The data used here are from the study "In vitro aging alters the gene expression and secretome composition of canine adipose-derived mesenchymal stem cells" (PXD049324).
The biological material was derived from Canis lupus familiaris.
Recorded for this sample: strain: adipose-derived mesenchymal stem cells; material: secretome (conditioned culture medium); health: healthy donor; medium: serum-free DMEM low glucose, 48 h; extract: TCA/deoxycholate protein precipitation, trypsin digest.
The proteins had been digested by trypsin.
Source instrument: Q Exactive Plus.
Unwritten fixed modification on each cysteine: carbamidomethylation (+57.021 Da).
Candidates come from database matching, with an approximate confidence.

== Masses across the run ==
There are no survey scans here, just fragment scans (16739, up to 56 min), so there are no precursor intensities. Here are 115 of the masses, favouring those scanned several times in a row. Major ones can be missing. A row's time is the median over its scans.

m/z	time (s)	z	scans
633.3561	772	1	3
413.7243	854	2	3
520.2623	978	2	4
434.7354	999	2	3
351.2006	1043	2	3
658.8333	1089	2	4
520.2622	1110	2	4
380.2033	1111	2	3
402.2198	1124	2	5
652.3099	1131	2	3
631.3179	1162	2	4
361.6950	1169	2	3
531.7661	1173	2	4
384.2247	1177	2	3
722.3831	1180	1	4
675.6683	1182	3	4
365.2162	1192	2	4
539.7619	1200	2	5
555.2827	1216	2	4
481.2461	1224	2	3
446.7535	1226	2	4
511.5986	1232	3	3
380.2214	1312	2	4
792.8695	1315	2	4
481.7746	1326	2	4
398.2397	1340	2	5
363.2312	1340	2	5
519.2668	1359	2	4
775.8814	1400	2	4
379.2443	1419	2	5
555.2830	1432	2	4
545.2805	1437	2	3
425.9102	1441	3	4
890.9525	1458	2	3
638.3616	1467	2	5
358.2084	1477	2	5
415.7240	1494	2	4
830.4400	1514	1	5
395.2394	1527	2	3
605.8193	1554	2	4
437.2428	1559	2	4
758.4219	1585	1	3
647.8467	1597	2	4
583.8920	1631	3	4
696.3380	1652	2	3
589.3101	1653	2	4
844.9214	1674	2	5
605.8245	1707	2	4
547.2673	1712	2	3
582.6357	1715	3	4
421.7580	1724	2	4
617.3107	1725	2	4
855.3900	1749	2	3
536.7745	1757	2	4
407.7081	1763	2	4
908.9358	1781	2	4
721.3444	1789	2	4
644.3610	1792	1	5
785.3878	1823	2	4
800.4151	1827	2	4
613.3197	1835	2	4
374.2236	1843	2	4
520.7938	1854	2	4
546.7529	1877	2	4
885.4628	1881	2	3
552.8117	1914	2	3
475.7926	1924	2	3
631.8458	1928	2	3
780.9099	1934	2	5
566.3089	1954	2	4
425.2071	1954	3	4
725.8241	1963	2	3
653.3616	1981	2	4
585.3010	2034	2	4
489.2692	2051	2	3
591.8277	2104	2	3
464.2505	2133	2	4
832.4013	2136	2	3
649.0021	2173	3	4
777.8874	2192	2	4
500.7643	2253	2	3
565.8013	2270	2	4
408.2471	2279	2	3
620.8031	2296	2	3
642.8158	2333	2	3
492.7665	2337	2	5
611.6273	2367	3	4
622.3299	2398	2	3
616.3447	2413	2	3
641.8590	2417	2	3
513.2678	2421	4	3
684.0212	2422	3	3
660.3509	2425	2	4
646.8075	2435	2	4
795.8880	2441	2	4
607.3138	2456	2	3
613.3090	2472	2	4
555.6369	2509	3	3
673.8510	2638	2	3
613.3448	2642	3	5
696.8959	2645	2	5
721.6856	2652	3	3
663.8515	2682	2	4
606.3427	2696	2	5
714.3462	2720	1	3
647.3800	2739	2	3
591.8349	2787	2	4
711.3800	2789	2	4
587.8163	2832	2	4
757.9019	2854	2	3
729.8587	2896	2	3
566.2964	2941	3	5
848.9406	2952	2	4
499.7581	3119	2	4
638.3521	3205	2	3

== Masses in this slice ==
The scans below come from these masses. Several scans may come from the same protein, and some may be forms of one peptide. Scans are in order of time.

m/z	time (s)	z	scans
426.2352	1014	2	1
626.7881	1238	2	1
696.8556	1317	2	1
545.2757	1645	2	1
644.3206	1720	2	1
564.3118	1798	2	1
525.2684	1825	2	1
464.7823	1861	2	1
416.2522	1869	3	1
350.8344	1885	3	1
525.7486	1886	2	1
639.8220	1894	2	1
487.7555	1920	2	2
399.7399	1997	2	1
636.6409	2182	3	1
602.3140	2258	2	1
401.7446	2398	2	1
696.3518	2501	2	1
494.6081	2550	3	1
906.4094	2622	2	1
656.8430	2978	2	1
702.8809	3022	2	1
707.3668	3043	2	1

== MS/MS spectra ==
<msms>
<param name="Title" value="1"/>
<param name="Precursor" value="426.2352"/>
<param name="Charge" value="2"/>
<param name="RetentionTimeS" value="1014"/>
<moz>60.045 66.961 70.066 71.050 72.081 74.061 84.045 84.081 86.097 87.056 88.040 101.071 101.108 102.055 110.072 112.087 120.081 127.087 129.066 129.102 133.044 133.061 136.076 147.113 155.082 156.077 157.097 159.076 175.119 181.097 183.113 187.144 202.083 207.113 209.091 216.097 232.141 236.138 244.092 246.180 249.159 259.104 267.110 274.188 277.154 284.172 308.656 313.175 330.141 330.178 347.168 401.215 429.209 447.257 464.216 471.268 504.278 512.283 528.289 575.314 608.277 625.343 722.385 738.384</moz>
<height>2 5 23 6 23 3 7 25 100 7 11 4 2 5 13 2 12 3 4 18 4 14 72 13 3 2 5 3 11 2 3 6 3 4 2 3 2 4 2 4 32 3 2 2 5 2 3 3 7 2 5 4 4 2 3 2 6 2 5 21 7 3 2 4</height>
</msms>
Peak annotations:
147.11: y(1) +K
246.18: y(2) +V
447.26: y(4) +SN
504.28: y(5) +G
575.31: y(6) +A
738.38: y(7) +Y
277.15: b(2) +LY
129.10: y(1)-H2O
330.18: b(3)-H2O
249.16: a(2)
101.07: int AG-CO
129.07: int AG
202.08: int SN
216.10: int AGS
259.10: int GSN
330.14: int AGSN
60.05: immonium S
72.08: immonium V
84.08: immonium K-NH3
86.10: immonium L/I
87.06: immonium N
101.11: immonium K
136.08: immonium Y
Assignment: LYAGSNVK 0.99

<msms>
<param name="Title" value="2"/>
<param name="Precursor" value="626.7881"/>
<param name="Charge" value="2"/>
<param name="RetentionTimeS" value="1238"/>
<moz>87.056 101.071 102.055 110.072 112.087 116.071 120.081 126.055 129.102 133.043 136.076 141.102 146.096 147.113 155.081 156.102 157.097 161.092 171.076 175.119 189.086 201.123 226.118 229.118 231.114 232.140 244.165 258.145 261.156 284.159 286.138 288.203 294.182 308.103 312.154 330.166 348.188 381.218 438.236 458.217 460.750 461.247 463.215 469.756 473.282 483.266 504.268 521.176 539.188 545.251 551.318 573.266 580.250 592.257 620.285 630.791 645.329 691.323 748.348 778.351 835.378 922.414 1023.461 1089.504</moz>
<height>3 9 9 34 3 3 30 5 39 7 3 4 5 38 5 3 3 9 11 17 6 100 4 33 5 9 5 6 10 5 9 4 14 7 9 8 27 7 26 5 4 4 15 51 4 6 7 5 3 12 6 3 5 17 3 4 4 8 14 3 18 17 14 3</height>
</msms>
Peak annotations:
147.11: y(1) +K
261.16: y(3) +GG
348.19: y(4) +S
463.22: y(5) +D
592.26: y(6) +E
691.32: y(7) +V
748.35: y(8) +G
835.38: y(9) +S
922.41: y(10) +S
1023.46: y(11) +T
229.12: b(2) +DL
330.17: b(3) +T
129.10: y(1)-H2O
312.15: b(3)-H2O
201.12: a(2)
157.10: int GV
161.09: int TS-CO
171.08: int TS-H2O
189.09: int TS
286.14: int GVE
102.06: immonium E
Assignment: DLTSSGVEDSGGK via the M+1 peak 0.99

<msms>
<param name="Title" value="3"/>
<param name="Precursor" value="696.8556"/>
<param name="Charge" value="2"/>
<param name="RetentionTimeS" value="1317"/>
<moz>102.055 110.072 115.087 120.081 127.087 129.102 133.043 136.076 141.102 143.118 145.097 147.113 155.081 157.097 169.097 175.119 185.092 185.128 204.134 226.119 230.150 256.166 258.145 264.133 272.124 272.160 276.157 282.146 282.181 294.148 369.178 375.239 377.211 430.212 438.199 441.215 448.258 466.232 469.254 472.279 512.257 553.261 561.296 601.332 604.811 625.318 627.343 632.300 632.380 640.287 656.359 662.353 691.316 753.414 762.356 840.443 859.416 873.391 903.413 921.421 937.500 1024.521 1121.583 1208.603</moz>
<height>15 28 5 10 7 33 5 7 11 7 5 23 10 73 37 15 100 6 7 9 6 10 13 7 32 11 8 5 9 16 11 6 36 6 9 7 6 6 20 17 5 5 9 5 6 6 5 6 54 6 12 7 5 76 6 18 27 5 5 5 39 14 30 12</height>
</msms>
Peak annotations:
147.11: y(1) +K
276.16: y(2) +E
472.28: y(4) +PV
656.36: y(6) +PS
753.41: y(7) +P
377.21: y(7)++
840.44: y(8) +S
937.50: y(9) +P
469.25: y(9)++
1024.52: y(10) +S
1121.58: y(11) +P
561.30: y(11)++
1208.60: y(12) +S
604.81: y(12)++
185.09: b(2) +SP
272.12: b(3) +S
369.18: b(4) +P
553.26: b(6) +SP
640.29: b(7) +S
921.42: b(10) +PPS
129.10: y(1)-H2O
258.15: y(2)-H2O
438.20: b(5)-H2O
903.41: b(10)-H2O
157.10: a(2)
264.13: int PSP-H2O
282.15: int PSP
466.23: int PSPSP
102.06: immonium E
Assignment: SPSPSPSPPSPVEK 0.99

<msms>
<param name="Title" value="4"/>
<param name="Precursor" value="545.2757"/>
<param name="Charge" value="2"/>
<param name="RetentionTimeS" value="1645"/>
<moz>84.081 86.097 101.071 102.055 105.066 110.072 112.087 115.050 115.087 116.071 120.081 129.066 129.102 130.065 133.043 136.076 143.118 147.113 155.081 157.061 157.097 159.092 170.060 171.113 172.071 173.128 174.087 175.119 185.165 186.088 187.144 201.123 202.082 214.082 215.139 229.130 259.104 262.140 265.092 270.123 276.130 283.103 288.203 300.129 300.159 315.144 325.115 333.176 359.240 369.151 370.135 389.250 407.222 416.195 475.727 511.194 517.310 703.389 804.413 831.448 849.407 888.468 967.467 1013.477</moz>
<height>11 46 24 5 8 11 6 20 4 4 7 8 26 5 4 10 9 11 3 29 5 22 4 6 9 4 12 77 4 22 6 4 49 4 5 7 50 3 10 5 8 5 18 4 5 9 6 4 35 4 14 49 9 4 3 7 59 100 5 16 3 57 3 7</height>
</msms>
Peak annotations:
175.12: y(1) +R
288.20: y(2) +L
389.25: y(3) +T
517.31: y(4) +Q
703.39: y(5) +W
831.45: y(6) +Q
888.47: y(7) +G
202.08: b(2) +SN
259.10: b(3) +G
407.22: y(6)-H2O++
369.15: b(4)-H2O
370.14: b(4)-NH3
174.09: a(2)
172.07: int NG
186.09: int GQ
187.14: int TL-CO
215.14: int TL
300.13: int NGQ
315.14: int QW
416.20: int WQT
86.10: immonium L/I
101.07: immonium Q
112.09: immonium R-NH3
159.09: immonium W
Assignment: SNGQWQTLR 0.99

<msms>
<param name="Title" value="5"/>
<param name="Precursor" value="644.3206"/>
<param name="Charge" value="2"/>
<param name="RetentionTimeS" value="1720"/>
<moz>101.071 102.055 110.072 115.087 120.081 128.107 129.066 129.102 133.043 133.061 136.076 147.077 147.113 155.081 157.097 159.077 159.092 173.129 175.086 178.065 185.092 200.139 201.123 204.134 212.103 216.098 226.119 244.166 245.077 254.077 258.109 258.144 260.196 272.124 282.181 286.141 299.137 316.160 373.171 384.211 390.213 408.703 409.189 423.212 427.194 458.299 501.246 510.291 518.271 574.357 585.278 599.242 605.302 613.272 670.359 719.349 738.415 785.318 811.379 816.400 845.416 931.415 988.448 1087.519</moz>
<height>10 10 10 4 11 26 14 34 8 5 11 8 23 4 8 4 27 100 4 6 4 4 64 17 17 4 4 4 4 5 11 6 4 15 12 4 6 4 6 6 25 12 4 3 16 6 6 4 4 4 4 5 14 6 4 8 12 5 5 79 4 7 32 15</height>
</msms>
Peak annotations:
147.11: y(1) +K
204.13: y(2) +G
390.21: y(3) +W
518.27: y(4) +Q
605.30: y(5) +S
719.35: y(6) +N
816.40: y(7) +P
408.70: y(7)++
988.45: y(9) +GD
1087.52: y(10) +V
201.12: b(2) +VT
129.10: y(1)-H2O
501.25: y(4)-NH3
282.18: b(3)-H2O
173.13: a(2)
157.10: int VG
212.10: int PN
216.10: int SQ
258.14: int TVG
272.12: int VGD
299.14: int PNS
373.17: int TVGD
427.19: int PNSQ
613.27: int PNSQW
101.07: immonium Q
159.09: immonium W
Assignment: VTVGDPNSQWGK 0.99

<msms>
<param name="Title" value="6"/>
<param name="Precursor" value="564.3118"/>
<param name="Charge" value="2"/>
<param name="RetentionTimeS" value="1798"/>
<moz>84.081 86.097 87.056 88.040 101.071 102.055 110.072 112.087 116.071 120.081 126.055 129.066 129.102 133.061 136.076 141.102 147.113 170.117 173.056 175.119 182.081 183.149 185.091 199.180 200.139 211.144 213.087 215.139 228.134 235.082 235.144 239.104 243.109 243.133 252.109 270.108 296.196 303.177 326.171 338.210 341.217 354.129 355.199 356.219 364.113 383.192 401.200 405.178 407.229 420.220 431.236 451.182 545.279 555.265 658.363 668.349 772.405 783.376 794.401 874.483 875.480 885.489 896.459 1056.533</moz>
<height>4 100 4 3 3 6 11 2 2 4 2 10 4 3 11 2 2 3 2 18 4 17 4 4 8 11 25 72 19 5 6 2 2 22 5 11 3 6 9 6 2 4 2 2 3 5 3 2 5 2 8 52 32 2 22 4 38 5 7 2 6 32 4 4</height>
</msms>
Peak annotations:
175.12: y(1) +R
303.18: y(2) +Q
431.24: y(3) +Q
545.28: y(4) +N
658.36: y(5) +I
772.41: y(6) +N
885.49: y(7) +L
243.13: b(2) +EI
356.22: b(3) +L
338.21: b(3)-H2O
102.06: a(1)
215.14: a(2)
200.14: int LN-CO
228.13: int LN
243.11: int NQ
341.22: int ILN
86.10: immonium L/I
87.06: immonium N
101.07: immonium Q
112.09: immonium R-NH3
Assignment: EILNINQQR 0.99

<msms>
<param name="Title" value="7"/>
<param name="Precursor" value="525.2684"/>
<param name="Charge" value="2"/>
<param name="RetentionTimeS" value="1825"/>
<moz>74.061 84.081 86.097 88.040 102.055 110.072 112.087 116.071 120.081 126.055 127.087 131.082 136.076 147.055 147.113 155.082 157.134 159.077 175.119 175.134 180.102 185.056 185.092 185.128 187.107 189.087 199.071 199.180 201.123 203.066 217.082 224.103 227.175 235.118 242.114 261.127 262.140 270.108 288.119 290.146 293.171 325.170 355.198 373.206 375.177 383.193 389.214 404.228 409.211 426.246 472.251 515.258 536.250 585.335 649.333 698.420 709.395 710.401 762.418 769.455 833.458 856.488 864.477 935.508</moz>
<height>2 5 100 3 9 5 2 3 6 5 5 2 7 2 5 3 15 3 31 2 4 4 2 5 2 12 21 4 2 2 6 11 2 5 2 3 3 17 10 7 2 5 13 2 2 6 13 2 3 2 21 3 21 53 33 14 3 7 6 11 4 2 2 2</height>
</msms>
Peak annotations:
175.12: y(1) +R
290.15: y(2) +D
389.21: y(3) +V
536.25: y(4) +M[+15.9949]
649.33: y(5) +L
325.17: y(5)++
762.42: y(6) +I
833.46: y(7) +A
217.08: b(2) +ES
288.12: b(3) +A
472.25: y(4)-CH4SO
585.34: y(5)-CH4SO
293.17: y(5)-CH4SO++
698.42: y(6)-CH4SO
769.46: y(7)-CH4SO
856.49: y(8)-CH4SO
199.07: b(2)-H2O
270.11: b(3)-H2O
383.19: b(4)-H2O
102.06: a(1)
189.09: a(2)
131.08: int SA-CO
157.13: int AI-CO
159.08: int SA
185.13: int AI
199.18: int IL-CO
227.18: int IL
261.13: int LM[+15.9949]
86.10: immonium L/I
88.04: immonium D
112.09: immonium R-NH3
Assignment: ESAILM[+15.9949]VDR 0.99

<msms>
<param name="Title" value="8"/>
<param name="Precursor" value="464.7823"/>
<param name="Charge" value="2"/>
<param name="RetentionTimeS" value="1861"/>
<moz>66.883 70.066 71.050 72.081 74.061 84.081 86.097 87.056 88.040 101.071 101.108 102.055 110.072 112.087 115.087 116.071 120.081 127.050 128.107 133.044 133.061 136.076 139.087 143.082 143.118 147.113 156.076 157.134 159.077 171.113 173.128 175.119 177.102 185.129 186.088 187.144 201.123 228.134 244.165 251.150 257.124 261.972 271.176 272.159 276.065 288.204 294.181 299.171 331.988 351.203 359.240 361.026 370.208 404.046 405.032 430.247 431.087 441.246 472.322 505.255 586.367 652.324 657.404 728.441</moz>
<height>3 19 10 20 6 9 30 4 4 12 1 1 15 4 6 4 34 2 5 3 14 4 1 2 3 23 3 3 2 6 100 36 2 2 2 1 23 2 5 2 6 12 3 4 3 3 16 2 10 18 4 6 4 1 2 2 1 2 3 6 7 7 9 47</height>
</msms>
Peak annotations:
175.12: y(1) +R
288.20: y(2) +L
359.24: y(3) +A
472.32: y(4) +L
586.37: y(5) +N
657.40: y(6) +A
728.44: y(7) +A
201.12: b(2) +TV
272.16: b(3) +A
271.18: y(2)-NH3
74.06: a(1)
173.13: a(2)
244.17: a(3)
115.09: int AA-CO
143.08: int AA
143.12: int VA-CO
157.13: int LA-CO
171.11: int VA
185.13: int LA
186.09: int AN
228.13: int NL
257.12: int AAN
299.17: int ANL
370.21: int AANL
72.08: immonium V
86.10: immonium L/I
87.06: immonium N
112.09: immonium R-NH3
Assignment: TVAANLALR 0.99

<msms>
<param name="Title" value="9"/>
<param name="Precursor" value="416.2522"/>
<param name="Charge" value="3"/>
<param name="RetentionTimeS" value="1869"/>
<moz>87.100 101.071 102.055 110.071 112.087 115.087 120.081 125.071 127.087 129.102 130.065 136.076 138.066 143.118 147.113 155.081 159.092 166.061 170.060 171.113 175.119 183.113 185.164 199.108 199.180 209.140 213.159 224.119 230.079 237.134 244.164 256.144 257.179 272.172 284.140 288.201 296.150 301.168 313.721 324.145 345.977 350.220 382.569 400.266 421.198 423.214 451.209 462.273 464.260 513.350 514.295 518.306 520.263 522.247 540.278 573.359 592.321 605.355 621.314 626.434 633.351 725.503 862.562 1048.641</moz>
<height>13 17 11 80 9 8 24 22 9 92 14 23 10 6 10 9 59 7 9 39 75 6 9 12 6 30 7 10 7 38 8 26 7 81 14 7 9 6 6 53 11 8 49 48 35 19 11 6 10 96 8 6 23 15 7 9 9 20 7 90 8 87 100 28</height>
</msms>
Peak annotations:
175.12: y(1) +R
272.17: y(2) +P
400.27: y(3) +K
513.35: y(4) +I
257.18: y(4)++
626.43: y(5) +I
313.72: y(5)++
725.50: y(6) +V
862.56: y(7) +H
1048.64: y(8) +W
350.22: y(8)+++
382.57: y(9)+++ +P
199.11: b(2) +TP
522.25: b(4) +WH
621.31: b(5) +V
171.11: a(2)
185.16: int VI-CO
209.14: int HV-CO
213.16: int VI
237.13: int HV
256.14: int PW-CO
284.14: int PW
296.15: int WH-CO
324.15: int WH
421.20: int PWH
423.21: int WHV
520.26: int PWHV
633.35: int PWHVI
110.07: immonium H
112.09: immonium R-NH3
159.09: immonium W
Assignment: TPWHVIIKPR 0.99

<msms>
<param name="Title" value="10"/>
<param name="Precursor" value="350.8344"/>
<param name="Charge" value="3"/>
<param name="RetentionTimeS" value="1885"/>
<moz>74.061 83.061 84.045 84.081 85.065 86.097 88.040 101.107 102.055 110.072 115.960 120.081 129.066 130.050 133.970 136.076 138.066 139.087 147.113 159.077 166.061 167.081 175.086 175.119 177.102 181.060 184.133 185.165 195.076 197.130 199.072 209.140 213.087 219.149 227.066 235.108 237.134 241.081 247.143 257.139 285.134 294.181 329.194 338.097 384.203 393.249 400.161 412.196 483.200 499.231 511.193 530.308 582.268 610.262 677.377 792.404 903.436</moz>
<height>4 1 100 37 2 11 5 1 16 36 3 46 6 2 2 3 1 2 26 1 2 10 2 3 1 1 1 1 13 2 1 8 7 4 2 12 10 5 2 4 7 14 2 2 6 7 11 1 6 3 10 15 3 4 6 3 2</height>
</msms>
Peak annotations:
147.11: y(1) +K
74.06: y(1)++
294.18: y(2) +F
393.25: y(3) +V
197.13: y(3)++
530.31: y(4) +H
677.38: y(5) +F
792.40: y(6) +D
903.44: y(7)-H2O
241.08: b(2)-H2O
102.06: a(1)
384.20: int FHV
400.16: int DFH
499.23: int DFHV
84.05: immonium E-H2O
84.08: immonium K-NH3
88.04: immonium D
101.11: immonium K
110.07: immonium H
120.08: immonium F
Assignment: EEDFHVFK 0.99

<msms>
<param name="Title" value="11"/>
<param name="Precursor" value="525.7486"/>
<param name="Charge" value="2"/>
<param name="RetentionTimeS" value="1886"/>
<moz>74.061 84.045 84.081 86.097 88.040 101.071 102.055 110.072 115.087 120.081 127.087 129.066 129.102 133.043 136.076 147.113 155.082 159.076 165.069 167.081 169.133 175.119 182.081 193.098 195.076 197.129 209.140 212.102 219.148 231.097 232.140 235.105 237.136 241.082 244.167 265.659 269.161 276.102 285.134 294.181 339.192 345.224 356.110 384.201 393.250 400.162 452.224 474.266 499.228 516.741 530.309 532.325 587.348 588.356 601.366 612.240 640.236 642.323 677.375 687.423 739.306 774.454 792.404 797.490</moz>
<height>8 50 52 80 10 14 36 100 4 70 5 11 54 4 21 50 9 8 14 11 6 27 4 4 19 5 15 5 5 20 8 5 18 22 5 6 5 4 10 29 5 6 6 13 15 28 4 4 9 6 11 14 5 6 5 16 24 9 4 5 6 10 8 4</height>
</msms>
Same neutral mass as scan 10, in a different charge state and at about the same time. Recurring here: that scan's y(1), y(2), y(3), y(4), y(5) and y(6).
Peak annotations:
147.11: y(1) +K
294.18: y(2) +F
393.25: y(3) +V
530.31: y(4) +H
265.66: y(4)++
677.38: y(5) +F
339.19: y(5)++
792.40: y(6) +D
129.10: y(1)-H2O
452.22: y(7)-H2O++
241.08: b(2)-H2O
356.11: b(3)-H2O
640.24: b(5)-H2O
739.31: b(6)-H2O
102.06: a(1)
231.10: a(2)
516.74: precursor-H2O++
384.20: int FHV
400.16: int DFH
499.23: int DFHV
84.05: immonium E-H2O
84.08: immonium K-NH3
88.04: immonium D
110.07: immonium H
120.08: immonium F
Assignment: EEDFHVFK 0.99

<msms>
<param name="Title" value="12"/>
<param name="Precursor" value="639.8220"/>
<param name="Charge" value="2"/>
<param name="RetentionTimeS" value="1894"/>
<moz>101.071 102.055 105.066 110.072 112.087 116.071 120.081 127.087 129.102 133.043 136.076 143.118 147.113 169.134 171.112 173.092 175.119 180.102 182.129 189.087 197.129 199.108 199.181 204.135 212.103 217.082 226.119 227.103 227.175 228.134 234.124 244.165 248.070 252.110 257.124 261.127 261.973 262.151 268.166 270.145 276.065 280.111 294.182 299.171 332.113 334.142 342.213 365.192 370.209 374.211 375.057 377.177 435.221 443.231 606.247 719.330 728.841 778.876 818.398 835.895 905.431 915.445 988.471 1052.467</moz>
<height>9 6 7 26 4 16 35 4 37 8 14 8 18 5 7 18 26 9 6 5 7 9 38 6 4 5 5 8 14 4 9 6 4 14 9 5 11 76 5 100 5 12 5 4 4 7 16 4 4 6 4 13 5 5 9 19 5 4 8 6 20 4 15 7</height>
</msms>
Peak annotations:
175.12: y(1) +R
262.15: y(2) +S
377.18: y(3) +N[+0.9840]
606.25: y(5) +ND
719.33: y(6) +L
818.40: y(7) +V
905.43: y(8) +S
1052.47: y(9) +M[+15.9949]
227.18: b(2) +II
374.21: b(3) +M[+15.9949]
988.47: y(9)-CH4SO
443.23: b(4)-H2O
199.18: a(2)
334.14: int M[+15.9949]SV
112.09: immonium R-NH3
Assignment: IIM[+15.9949]SVLNDN[+0.9840]SR 0.99

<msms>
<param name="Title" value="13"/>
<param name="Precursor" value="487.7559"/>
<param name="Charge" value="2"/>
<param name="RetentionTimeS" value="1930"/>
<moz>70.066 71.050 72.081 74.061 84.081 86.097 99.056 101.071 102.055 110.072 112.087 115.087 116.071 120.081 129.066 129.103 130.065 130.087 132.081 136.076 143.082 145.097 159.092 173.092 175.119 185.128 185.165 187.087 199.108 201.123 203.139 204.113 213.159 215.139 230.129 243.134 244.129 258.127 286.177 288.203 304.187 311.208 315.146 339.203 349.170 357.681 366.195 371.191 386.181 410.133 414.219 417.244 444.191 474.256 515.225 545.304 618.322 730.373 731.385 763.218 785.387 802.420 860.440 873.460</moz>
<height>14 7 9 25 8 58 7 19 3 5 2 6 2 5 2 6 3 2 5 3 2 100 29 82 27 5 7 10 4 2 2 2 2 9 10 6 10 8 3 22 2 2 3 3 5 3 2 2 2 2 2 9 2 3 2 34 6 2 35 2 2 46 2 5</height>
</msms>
Peak annotations:
175.12: y(1) +R
288.20: y(2) +I
417.24: y(3) +E
545.30: y(4) +Q
731.39: y(5) +W
366.20: y(5)++
802.42: y(6) +A
873.46: y(7) +A
173.09: b(2) +TA
244.13: b(3) +A
357.68: y(5)-NH3++
785.39: y(6)-NH3
74.06: a(1)
145.10: a(2)
115.09: int AA-CO
143.08: int AA
215.14: int EI-CO
243.13: int EI
315.15: int WQ
371.19: int QEI
386.18: int AWQ
515.23: int AWQE
86.10: immonium L/I
101.07: immonium Q
102.06: immonium E
112.09: immonium R-NH3
159.09: immonium W
Assignment: TAAWQEIR 0.99

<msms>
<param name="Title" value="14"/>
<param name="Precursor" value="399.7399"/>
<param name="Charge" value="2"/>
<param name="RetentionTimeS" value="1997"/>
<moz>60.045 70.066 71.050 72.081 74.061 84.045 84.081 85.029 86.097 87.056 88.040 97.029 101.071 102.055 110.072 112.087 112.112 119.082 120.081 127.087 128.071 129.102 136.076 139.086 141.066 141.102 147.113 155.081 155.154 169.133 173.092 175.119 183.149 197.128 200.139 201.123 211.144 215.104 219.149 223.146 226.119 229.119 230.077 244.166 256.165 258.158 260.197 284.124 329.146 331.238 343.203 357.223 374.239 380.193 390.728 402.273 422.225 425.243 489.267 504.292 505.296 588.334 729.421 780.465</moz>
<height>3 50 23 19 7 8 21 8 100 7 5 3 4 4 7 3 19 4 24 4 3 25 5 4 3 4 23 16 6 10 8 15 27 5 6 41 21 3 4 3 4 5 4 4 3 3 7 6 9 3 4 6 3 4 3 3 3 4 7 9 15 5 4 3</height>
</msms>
Peak annotations:
147.11: y(1) +K
260.20: y(2) +I
374.24: y(3) +N
489.27: y(4) +D
588.33: y(5) +V
211.14: b(2) +[+26.0157]-LA
425.24: b(4) +VD
129.10: y(1)-H2O
112.11: a(1)
183.15: a(2)
329.15: int VDN
72.08: immonium V
84.08: immonium K-NH3
86.10: immonium L/I
87.06: immonium N
88.04: immonium D
Assignment: [+26.0157]-LAVDNIK 0.70

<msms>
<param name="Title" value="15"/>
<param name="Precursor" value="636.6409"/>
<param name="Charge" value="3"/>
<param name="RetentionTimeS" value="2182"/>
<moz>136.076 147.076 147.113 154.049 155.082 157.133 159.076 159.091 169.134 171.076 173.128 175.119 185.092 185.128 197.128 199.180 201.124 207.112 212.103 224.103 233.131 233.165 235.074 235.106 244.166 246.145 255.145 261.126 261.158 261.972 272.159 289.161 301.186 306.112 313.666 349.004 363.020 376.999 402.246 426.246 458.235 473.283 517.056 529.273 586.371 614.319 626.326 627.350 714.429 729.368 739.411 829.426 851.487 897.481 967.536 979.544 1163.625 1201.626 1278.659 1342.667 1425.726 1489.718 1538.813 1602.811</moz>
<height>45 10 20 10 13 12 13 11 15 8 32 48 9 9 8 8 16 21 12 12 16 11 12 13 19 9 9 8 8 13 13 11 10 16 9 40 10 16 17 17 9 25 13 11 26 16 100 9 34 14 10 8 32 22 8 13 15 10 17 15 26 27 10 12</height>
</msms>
Peak annotations:
175.12: y(1) +R
289.16: y(2) +N
402.25: y(3) +L
473.28: y(4) +A
586.37: y(5) +L
714.43: y(6) +Q
851.49: y(7) +H
426.25: y(7)++
979.54: y(8) +Q
614.32: y(10)++ +TM[+15.9949]
1342.67: y(11) +D
1489.72: y(12) +F
1602.81: y(13) +L
159.08: b(2) +AS
306.11: b(3) +M[+15.9949]
1163.63: y(10)-CH4SO
1278.66: y(11)-CH4SO
1425.73: y(12)-CH4SO
1538.81: y(13)-CH4SO
Assignment: ASM[+15.9949]LFDTM[+15.9949]QHQLALNR 0.99

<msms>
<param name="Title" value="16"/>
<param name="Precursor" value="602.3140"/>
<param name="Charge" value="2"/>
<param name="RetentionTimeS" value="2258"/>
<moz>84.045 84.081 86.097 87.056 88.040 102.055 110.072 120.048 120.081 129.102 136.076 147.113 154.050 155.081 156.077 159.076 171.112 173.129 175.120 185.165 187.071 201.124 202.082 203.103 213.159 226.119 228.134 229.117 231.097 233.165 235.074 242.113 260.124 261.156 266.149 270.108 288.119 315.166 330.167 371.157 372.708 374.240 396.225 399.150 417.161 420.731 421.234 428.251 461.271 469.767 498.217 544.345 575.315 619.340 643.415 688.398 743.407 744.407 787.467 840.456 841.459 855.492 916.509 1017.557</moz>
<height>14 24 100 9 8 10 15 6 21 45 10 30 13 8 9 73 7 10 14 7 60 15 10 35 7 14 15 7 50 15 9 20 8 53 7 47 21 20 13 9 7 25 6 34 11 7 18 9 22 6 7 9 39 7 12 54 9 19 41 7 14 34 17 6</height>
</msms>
Peak annotations:
147.11: y(1) +K
261.16: y(2) +N
374.24: y(3) +L
461.27: y(4) +S
575.32: y(5) +N
688.40: y(6) +I
787.47: y(7) +V
916.51: y(8) +E
1017.56: y(9) +T
187.07: b(2) +DA
288.12: b(3) +T
417.16: b(4) +E
129.10: y(1)-H2O
270.11: b(3)-H2O
399.15: b(4)-H2O
498.22: b(5)-H2O
88.04: a(1)
159.08: a(2)
260.12: a(3)
173.13: int SL-CO
185.17: int VI-CO
201.12: int SL
202.08: int NS
203.10: int TE-CO
213.16: int VI
228.13: int IN
229.12: int EV
231.10: int TE
315.17: int INS
330.17: int TEV
428.25: int INSL
84.05: immonium E-H2O
84.08: immonium K-NH3
86.10: immonium L/I
87.06: immonium N
102.06: immonium E
Assignment: DATEVINSLNK 0.99

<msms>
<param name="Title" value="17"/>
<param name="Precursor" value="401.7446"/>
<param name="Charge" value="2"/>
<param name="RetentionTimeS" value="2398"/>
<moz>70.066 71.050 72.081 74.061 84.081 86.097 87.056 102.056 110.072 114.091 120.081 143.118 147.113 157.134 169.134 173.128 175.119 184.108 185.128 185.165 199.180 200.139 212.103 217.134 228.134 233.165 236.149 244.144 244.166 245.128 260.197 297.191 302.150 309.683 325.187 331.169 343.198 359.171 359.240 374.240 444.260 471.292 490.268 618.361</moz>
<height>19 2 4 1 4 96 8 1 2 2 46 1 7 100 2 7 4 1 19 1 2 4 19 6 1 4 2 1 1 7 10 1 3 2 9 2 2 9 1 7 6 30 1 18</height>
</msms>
Peak annotations:
147.11: y(1) +K
260.20: y(2) +L
374.24: y(3) +N
471.29: y(4) +P
236.15: y(4)++
618.36: y(5) +F
309.68: y(5)++
185.13: b(2) +AI
157.13: a(2)
184.11: int PN-CO
200.14: int NL-CO
212.10: int PN
217.13: int FP-CO
228.13: int NL
245.13: int FP
325.19: int PNL
359.17: int FPN
70.07: immonium P
84.08: immonium K-NH3
86.10: immonium L/I
87.06: immonium N
120.08: immonium F
Assignment: AIFPNLK 0.95

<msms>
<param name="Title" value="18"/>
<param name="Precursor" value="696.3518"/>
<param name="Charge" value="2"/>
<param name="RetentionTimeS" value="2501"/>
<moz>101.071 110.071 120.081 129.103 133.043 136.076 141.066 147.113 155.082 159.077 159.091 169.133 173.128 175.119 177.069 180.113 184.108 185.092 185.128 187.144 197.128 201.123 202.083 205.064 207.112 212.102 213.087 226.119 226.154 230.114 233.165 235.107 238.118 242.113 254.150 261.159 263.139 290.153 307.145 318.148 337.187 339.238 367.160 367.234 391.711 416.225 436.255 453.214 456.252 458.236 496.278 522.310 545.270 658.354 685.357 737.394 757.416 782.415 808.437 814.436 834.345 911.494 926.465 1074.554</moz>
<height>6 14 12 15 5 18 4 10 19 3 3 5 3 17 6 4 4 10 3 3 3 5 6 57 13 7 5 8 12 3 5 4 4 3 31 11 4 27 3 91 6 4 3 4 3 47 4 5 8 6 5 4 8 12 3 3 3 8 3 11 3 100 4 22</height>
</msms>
Peak annotations:
175.12: y(1) +R
416.23: y(4) +PGS
545.27: y(5) +E
658.35: y(6) +L
757.42: y(7) +V
814.44: y(8) +G
911.49: y(9) +P
456.25: y(9)++
1074.55: y(10) +Y
205.06: b(2) +M[+15.9949]G
318.15: b(3) +L
141.07: b(2)-CH4SO
254.15: b(3)-CH4SO
177.07: a(2)
290.15: a(3)
155.08: int PG
242.11: int PGS
367.23: int PGVL
496.28: int PGVLE
136.08: immonium Y
Assignment: M[+15.9949]GLYPGVLEPGSR 0.99

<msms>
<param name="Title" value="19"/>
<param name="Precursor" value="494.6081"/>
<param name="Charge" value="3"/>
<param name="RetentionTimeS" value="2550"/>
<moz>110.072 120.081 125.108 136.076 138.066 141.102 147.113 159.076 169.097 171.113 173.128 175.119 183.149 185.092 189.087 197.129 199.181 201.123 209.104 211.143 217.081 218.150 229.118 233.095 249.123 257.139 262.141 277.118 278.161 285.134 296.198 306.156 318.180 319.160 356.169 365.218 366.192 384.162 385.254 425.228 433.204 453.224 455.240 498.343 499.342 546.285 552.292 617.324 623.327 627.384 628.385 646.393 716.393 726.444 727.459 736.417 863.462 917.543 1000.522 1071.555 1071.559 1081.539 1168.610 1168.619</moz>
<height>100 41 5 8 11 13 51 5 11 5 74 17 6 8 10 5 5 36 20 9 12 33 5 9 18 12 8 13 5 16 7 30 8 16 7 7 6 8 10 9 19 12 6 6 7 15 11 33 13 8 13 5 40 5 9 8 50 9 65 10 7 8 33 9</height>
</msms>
Peak annotations:
147.11: y(1) +K
262.14: y(2) +D
319.16: y(3) +G
433.20: y(4) +N
546.29: y(5) +L
617.32: y(6) +A
716.39: y(7) +V
863.46: y(8) +F
1000.52: y(9) +H
1071.56: y(10) +A
1168.61: y(11) +P
201.12: b(2) +LS
296.20: b(3)-H2O
173.13: a(2)
141.10: int PA-CO
169.10: int PA
171.11: int VA
183.15: int IP-CO
209.10: int AH
211.14: int IP
257.14: int HF-CO
285.13: int HF
306.16: int PAH
318.18: int FVA
356.17: int AHF
453.22: int PAHF
455.24: int AHFV
552.29: int PAHFV
623.33: int PAHFVA
110.07: immonium H
120.08: immonium F
Assignment: LSIPAHFVALNGDK 0.99

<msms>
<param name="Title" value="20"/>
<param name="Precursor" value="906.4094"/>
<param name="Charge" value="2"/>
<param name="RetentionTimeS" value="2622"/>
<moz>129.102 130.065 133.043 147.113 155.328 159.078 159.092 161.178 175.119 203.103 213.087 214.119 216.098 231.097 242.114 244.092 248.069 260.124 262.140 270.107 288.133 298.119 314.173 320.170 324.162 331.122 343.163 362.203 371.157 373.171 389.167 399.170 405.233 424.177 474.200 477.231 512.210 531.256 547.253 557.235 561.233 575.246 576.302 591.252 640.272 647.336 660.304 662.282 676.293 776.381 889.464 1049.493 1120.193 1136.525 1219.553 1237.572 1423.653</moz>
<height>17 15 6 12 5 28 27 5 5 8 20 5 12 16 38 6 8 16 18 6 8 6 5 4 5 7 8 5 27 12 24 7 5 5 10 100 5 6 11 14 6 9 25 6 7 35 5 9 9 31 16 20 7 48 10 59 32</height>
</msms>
Peak annotations:
147.11: y(1) +K
262.14: y(2) +D
477.23: y(4) +SQ
576.30: y(5) +V
647.34: y(6) +A
776.38: y(7) +E
889.46: y(8) +I
1049.49: y(9) +C
1136.53: y(10) +S
1237.57: y(11) +T
1423.65: y(12) +W
159.08: b(2) +TG
260.12: b(3) +T
389.17: b(4) +E
575.25: b(5) +W
676.29: b(6) +T
129.10: y(1)-H2O
373.17: y(3)-NH3
1219.55: y(11)-H2O
242.11: b(3)-H2O
371.16: b(4)-H2O
557.24: b(5)-H2O
547.25: a(5)
203.10: int TE-CO
213.09: int TE-H2O
216.10: int SQ
231.10: int TE
244.09: int QD
248.07: int SC
288.13: int WT
314.17: int IEA
331.12: int SQD
474.20: int GTEW
133.04: immonium C(cam)
159.09: immonium W
Assignment: TGTEWTSCIEAVSQDK 0.99

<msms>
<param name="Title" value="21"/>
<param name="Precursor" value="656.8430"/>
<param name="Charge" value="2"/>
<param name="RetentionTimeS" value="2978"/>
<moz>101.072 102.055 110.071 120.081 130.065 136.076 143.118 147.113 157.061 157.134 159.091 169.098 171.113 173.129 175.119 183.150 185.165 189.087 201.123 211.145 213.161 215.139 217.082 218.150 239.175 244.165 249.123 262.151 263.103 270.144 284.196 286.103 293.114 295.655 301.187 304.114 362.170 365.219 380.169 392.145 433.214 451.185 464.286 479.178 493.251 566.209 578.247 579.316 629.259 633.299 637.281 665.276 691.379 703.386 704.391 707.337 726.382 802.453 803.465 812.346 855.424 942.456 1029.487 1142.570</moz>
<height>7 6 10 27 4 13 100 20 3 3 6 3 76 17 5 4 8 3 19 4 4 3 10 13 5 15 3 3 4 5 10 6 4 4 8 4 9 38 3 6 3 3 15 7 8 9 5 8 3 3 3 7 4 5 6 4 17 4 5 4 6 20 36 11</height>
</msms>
Peak annotations:
147.11: y(1) +K
218.15: y(2) +A
365.22: y(3) +F
464.29: y(4) +V
579.32: y(5) +D
726.38: y(6) +F
855.42: y(7) +E
942.46: y(8) +S
1029.49: y(9) +S
1142.57: y(10) +I
171.11: b(2) +AV
284.20: b(3) +I
201.12: y(2)-NH3
143.12: a(2)
185.17: int VI-CO
189.09: int SE-CO
213.16: int VI
217.08: int SE
263.10: int FD
286.10: int SSE-H2O
304.11: int SSE
362.17: int FDV
392.15: int EFD
451.19: int SSEF
479.18: int SEFD
102.06: immonium E
120.08: immonium F
Assignment: AVISSEFDVFAK 0.99

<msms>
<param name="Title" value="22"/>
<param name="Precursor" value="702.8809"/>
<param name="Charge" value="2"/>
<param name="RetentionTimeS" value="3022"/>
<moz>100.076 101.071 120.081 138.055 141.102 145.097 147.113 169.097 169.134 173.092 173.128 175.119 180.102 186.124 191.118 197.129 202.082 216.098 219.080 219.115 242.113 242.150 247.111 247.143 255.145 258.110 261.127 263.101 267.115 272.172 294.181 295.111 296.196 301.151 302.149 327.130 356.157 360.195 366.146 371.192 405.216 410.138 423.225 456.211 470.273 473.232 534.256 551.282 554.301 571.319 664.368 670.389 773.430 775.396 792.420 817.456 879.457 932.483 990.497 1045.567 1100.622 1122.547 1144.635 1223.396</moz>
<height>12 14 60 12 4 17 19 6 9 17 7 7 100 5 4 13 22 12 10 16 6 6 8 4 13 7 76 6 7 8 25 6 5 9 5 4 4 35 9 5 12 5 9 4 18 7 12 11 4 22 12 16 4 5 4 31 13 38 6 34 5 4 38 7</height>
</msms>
Peak annotations:
175.12: y(1) +R
272.17: y(2) +P
470.27: y(4) +PT
571.32: y(5) +T
670.39: y(6) +V
817.46: y(7) +F
932.48: y(8) +D
1045.57: y(9) +L
1144.64: y(10) +V
261.13: b(2) +IM[+15.9949]
360.20: b(3) +V
255.15: y(2)-NH3
197.13: b(2)-CH4SO
296.20: b(3)-CH4SO
219.12: int M[+15.9949]V-CO
247.11: int M[+15.9949]V
247.14: int FV
263.10: int DF
120.08: immonium F
Assignment: IM[+15.9949]VLDFVTPTPR 0.99
Another precursor seems to contribute: ATSNVFAM[+15.9949]FDQSQIQEFK/3 at m/z 703.00, with y(1) 147.11, b(2) 173.09, y(2) 294.18, y(3) 423.23, b(5) 473.23, y(4) 551.28, y(5) 664.37, y(6) 792.42, y(7) 879.46, y(9) 1122.55

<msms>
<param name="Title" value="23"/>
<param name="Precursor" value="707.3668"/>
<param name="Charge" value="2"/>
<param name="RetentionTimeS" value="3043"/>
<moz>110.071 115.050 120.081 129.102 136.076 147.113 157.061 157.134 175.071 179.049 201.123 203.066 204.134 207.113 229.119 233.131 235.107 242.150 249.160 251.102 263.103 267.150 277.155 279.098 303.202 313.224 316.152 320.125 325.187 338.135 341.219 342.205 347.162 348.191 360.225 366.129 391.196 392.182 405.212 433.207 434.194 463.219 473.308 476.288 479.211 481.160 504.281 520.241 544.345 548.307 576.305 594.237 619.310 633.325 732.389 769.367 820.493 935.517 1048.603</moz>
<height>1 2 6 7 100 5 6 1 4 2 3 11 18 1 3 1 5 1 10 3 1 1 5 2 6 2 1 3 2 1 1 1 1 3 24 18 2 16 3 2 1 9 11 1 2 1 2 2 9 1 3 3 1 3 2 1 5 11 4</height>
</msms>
Peak annotations:
147.11: y(1) +K
204.13: y(2) +G
303.20: y(3) +V
360.23: y(4) +G
473.31: y(5) +I
544.35: y(6) +A
820.49: y(8) +IY
935.52: y(9) +D
1048.60: y(10) +L
203.07: b(2) +SD
366.13: b(3) +Y
479.21: b(4) +L
594.24: b(5) +D
129.10: y(1)-H2O
175.07: a(2)
338.14: a(3)
201.12: int LD-CO
207.11: int YA-CO
229.12: int LD
235.11: int YA
242.15: int AIG
249.16: int YL-CO
251.10: int DY-CO
277.16: int YL
279.10: int DY
341.22: int AIGV
342.21: int LDI
348.19: int IYA
392.18: int DYL
405.21: int YAIG
463.22: int DIYA
136.08: immonium Y
Assignment: SDYLDIYAIGVGK 0.99

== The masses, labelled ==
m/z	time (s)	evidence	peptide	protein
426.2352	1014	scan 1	LYAGSNVK	TXNRD1
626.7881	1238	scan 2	DLTSSGVEDSGGK via the M+1 peak	Microtubule associated protein 1B (A0A8C0QL07)
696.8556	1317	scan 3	SPSPSPSPPSPVEK	Microtubule associated protein 1B (A0A8C0QL07)
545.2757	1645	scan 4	SNGQWQTLR	Complement C2 (A0A8I3NQQ5)
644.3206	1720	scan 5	VTVGDPNSQWGK	Complement C2 (A0A8I3NQQ5)
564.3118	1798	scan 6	EILNINQQR	Complement C2 (A0A8I3NQQ5)
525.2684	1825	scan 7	ESAILM[+15.9949]VDR	Complement C2 (A0A8I3NQQ5)
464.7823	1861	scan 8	TVAANLALR	Complement C2 (A0A8I3NQQ5)
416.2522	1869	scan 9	TPWHVIIKPR	Complement C2 (A0A8I3NQQ5)
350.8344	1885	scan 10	EEDFHVFK	Complement C2 (A0A8I3NQQ5)
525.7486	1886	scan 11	EEDFHVFK	Complement C2 (A0A8I3NQQ5)
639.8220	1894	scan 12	IIM[+15.9949]SVLNDN[+0.9840]SR	Complement C2 (A0A8I3NQQ5)
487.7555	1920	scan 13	TAAWQEIR	Complement C2 (A0A8I3NQQ5)
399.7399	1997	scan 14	[+26.0157]-LAVDNIK (uncertain)	Complement C2 (A0A8I3NQQ5), if the peptide is right
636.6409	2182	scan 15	ASM[+15.9949]LFDTM[+15.9949]QHQLALNR	Microtubule associated protein 1B (A0A8C0QL07)
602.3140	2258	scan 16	DATEVINSLNK	Complement C2 (A0A8I3NQQ5)
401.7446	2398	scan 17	AIFPNLK	Complement C2 (A0A8I3NQQ5)
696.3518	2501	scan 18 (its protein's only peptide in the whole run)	M[+15.9949]GLYPGVLEPGSR	Arylsulfatase A (A0A8C0SIS8) (rests on one peptide)
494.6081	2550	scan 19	LSIPAHFVALNGDK	Complement C2 (A0A8I3NQQ5)
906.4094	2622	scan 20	TGTEWTSCIEAVSQDK	Complement C2 (A0A8I3NQQ5)
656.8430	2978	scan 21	AVISSEFDVFAK	Complement C2 (A0A8I3NQQ5)
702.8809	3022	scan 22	IM[+15.9949]VLDFVTPTPR	TXNRD1
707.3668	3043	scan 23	SDYLDIYAIGVGK	Complement C2 (A0A8I3NQQ5)

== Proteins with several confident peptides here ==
- Scans 1 and 22: 2 peptides of Thioredoxin reductase 1, cytoplasmic (TXNRD1, A0A8C0S6H7). These scans cover residues 243-254 and 562-569 of its 702 residues.
- Scans 2, 3 and 15: 3 peptides of Microtubule associated protein 1B (A0A8C0QL07). These scans cover residues 1365-1378 and 1943-1971 of its 2576 residues.
- Scans 4, 5, 6, 7, 8, 9, 10, 11, 12, 13, 16, 17, 19, 20, 21 and 23: 15 peptides of Complement C2 (C2, A0A8I3NQQ5). These scans cover residues 102-110, 302-318, 339-360, 396-403, 429-450, 513-522, 555-566, 573-584, 620-628, 646-659 and 666-688 of its 784 residues. Scan 14 may belong here too.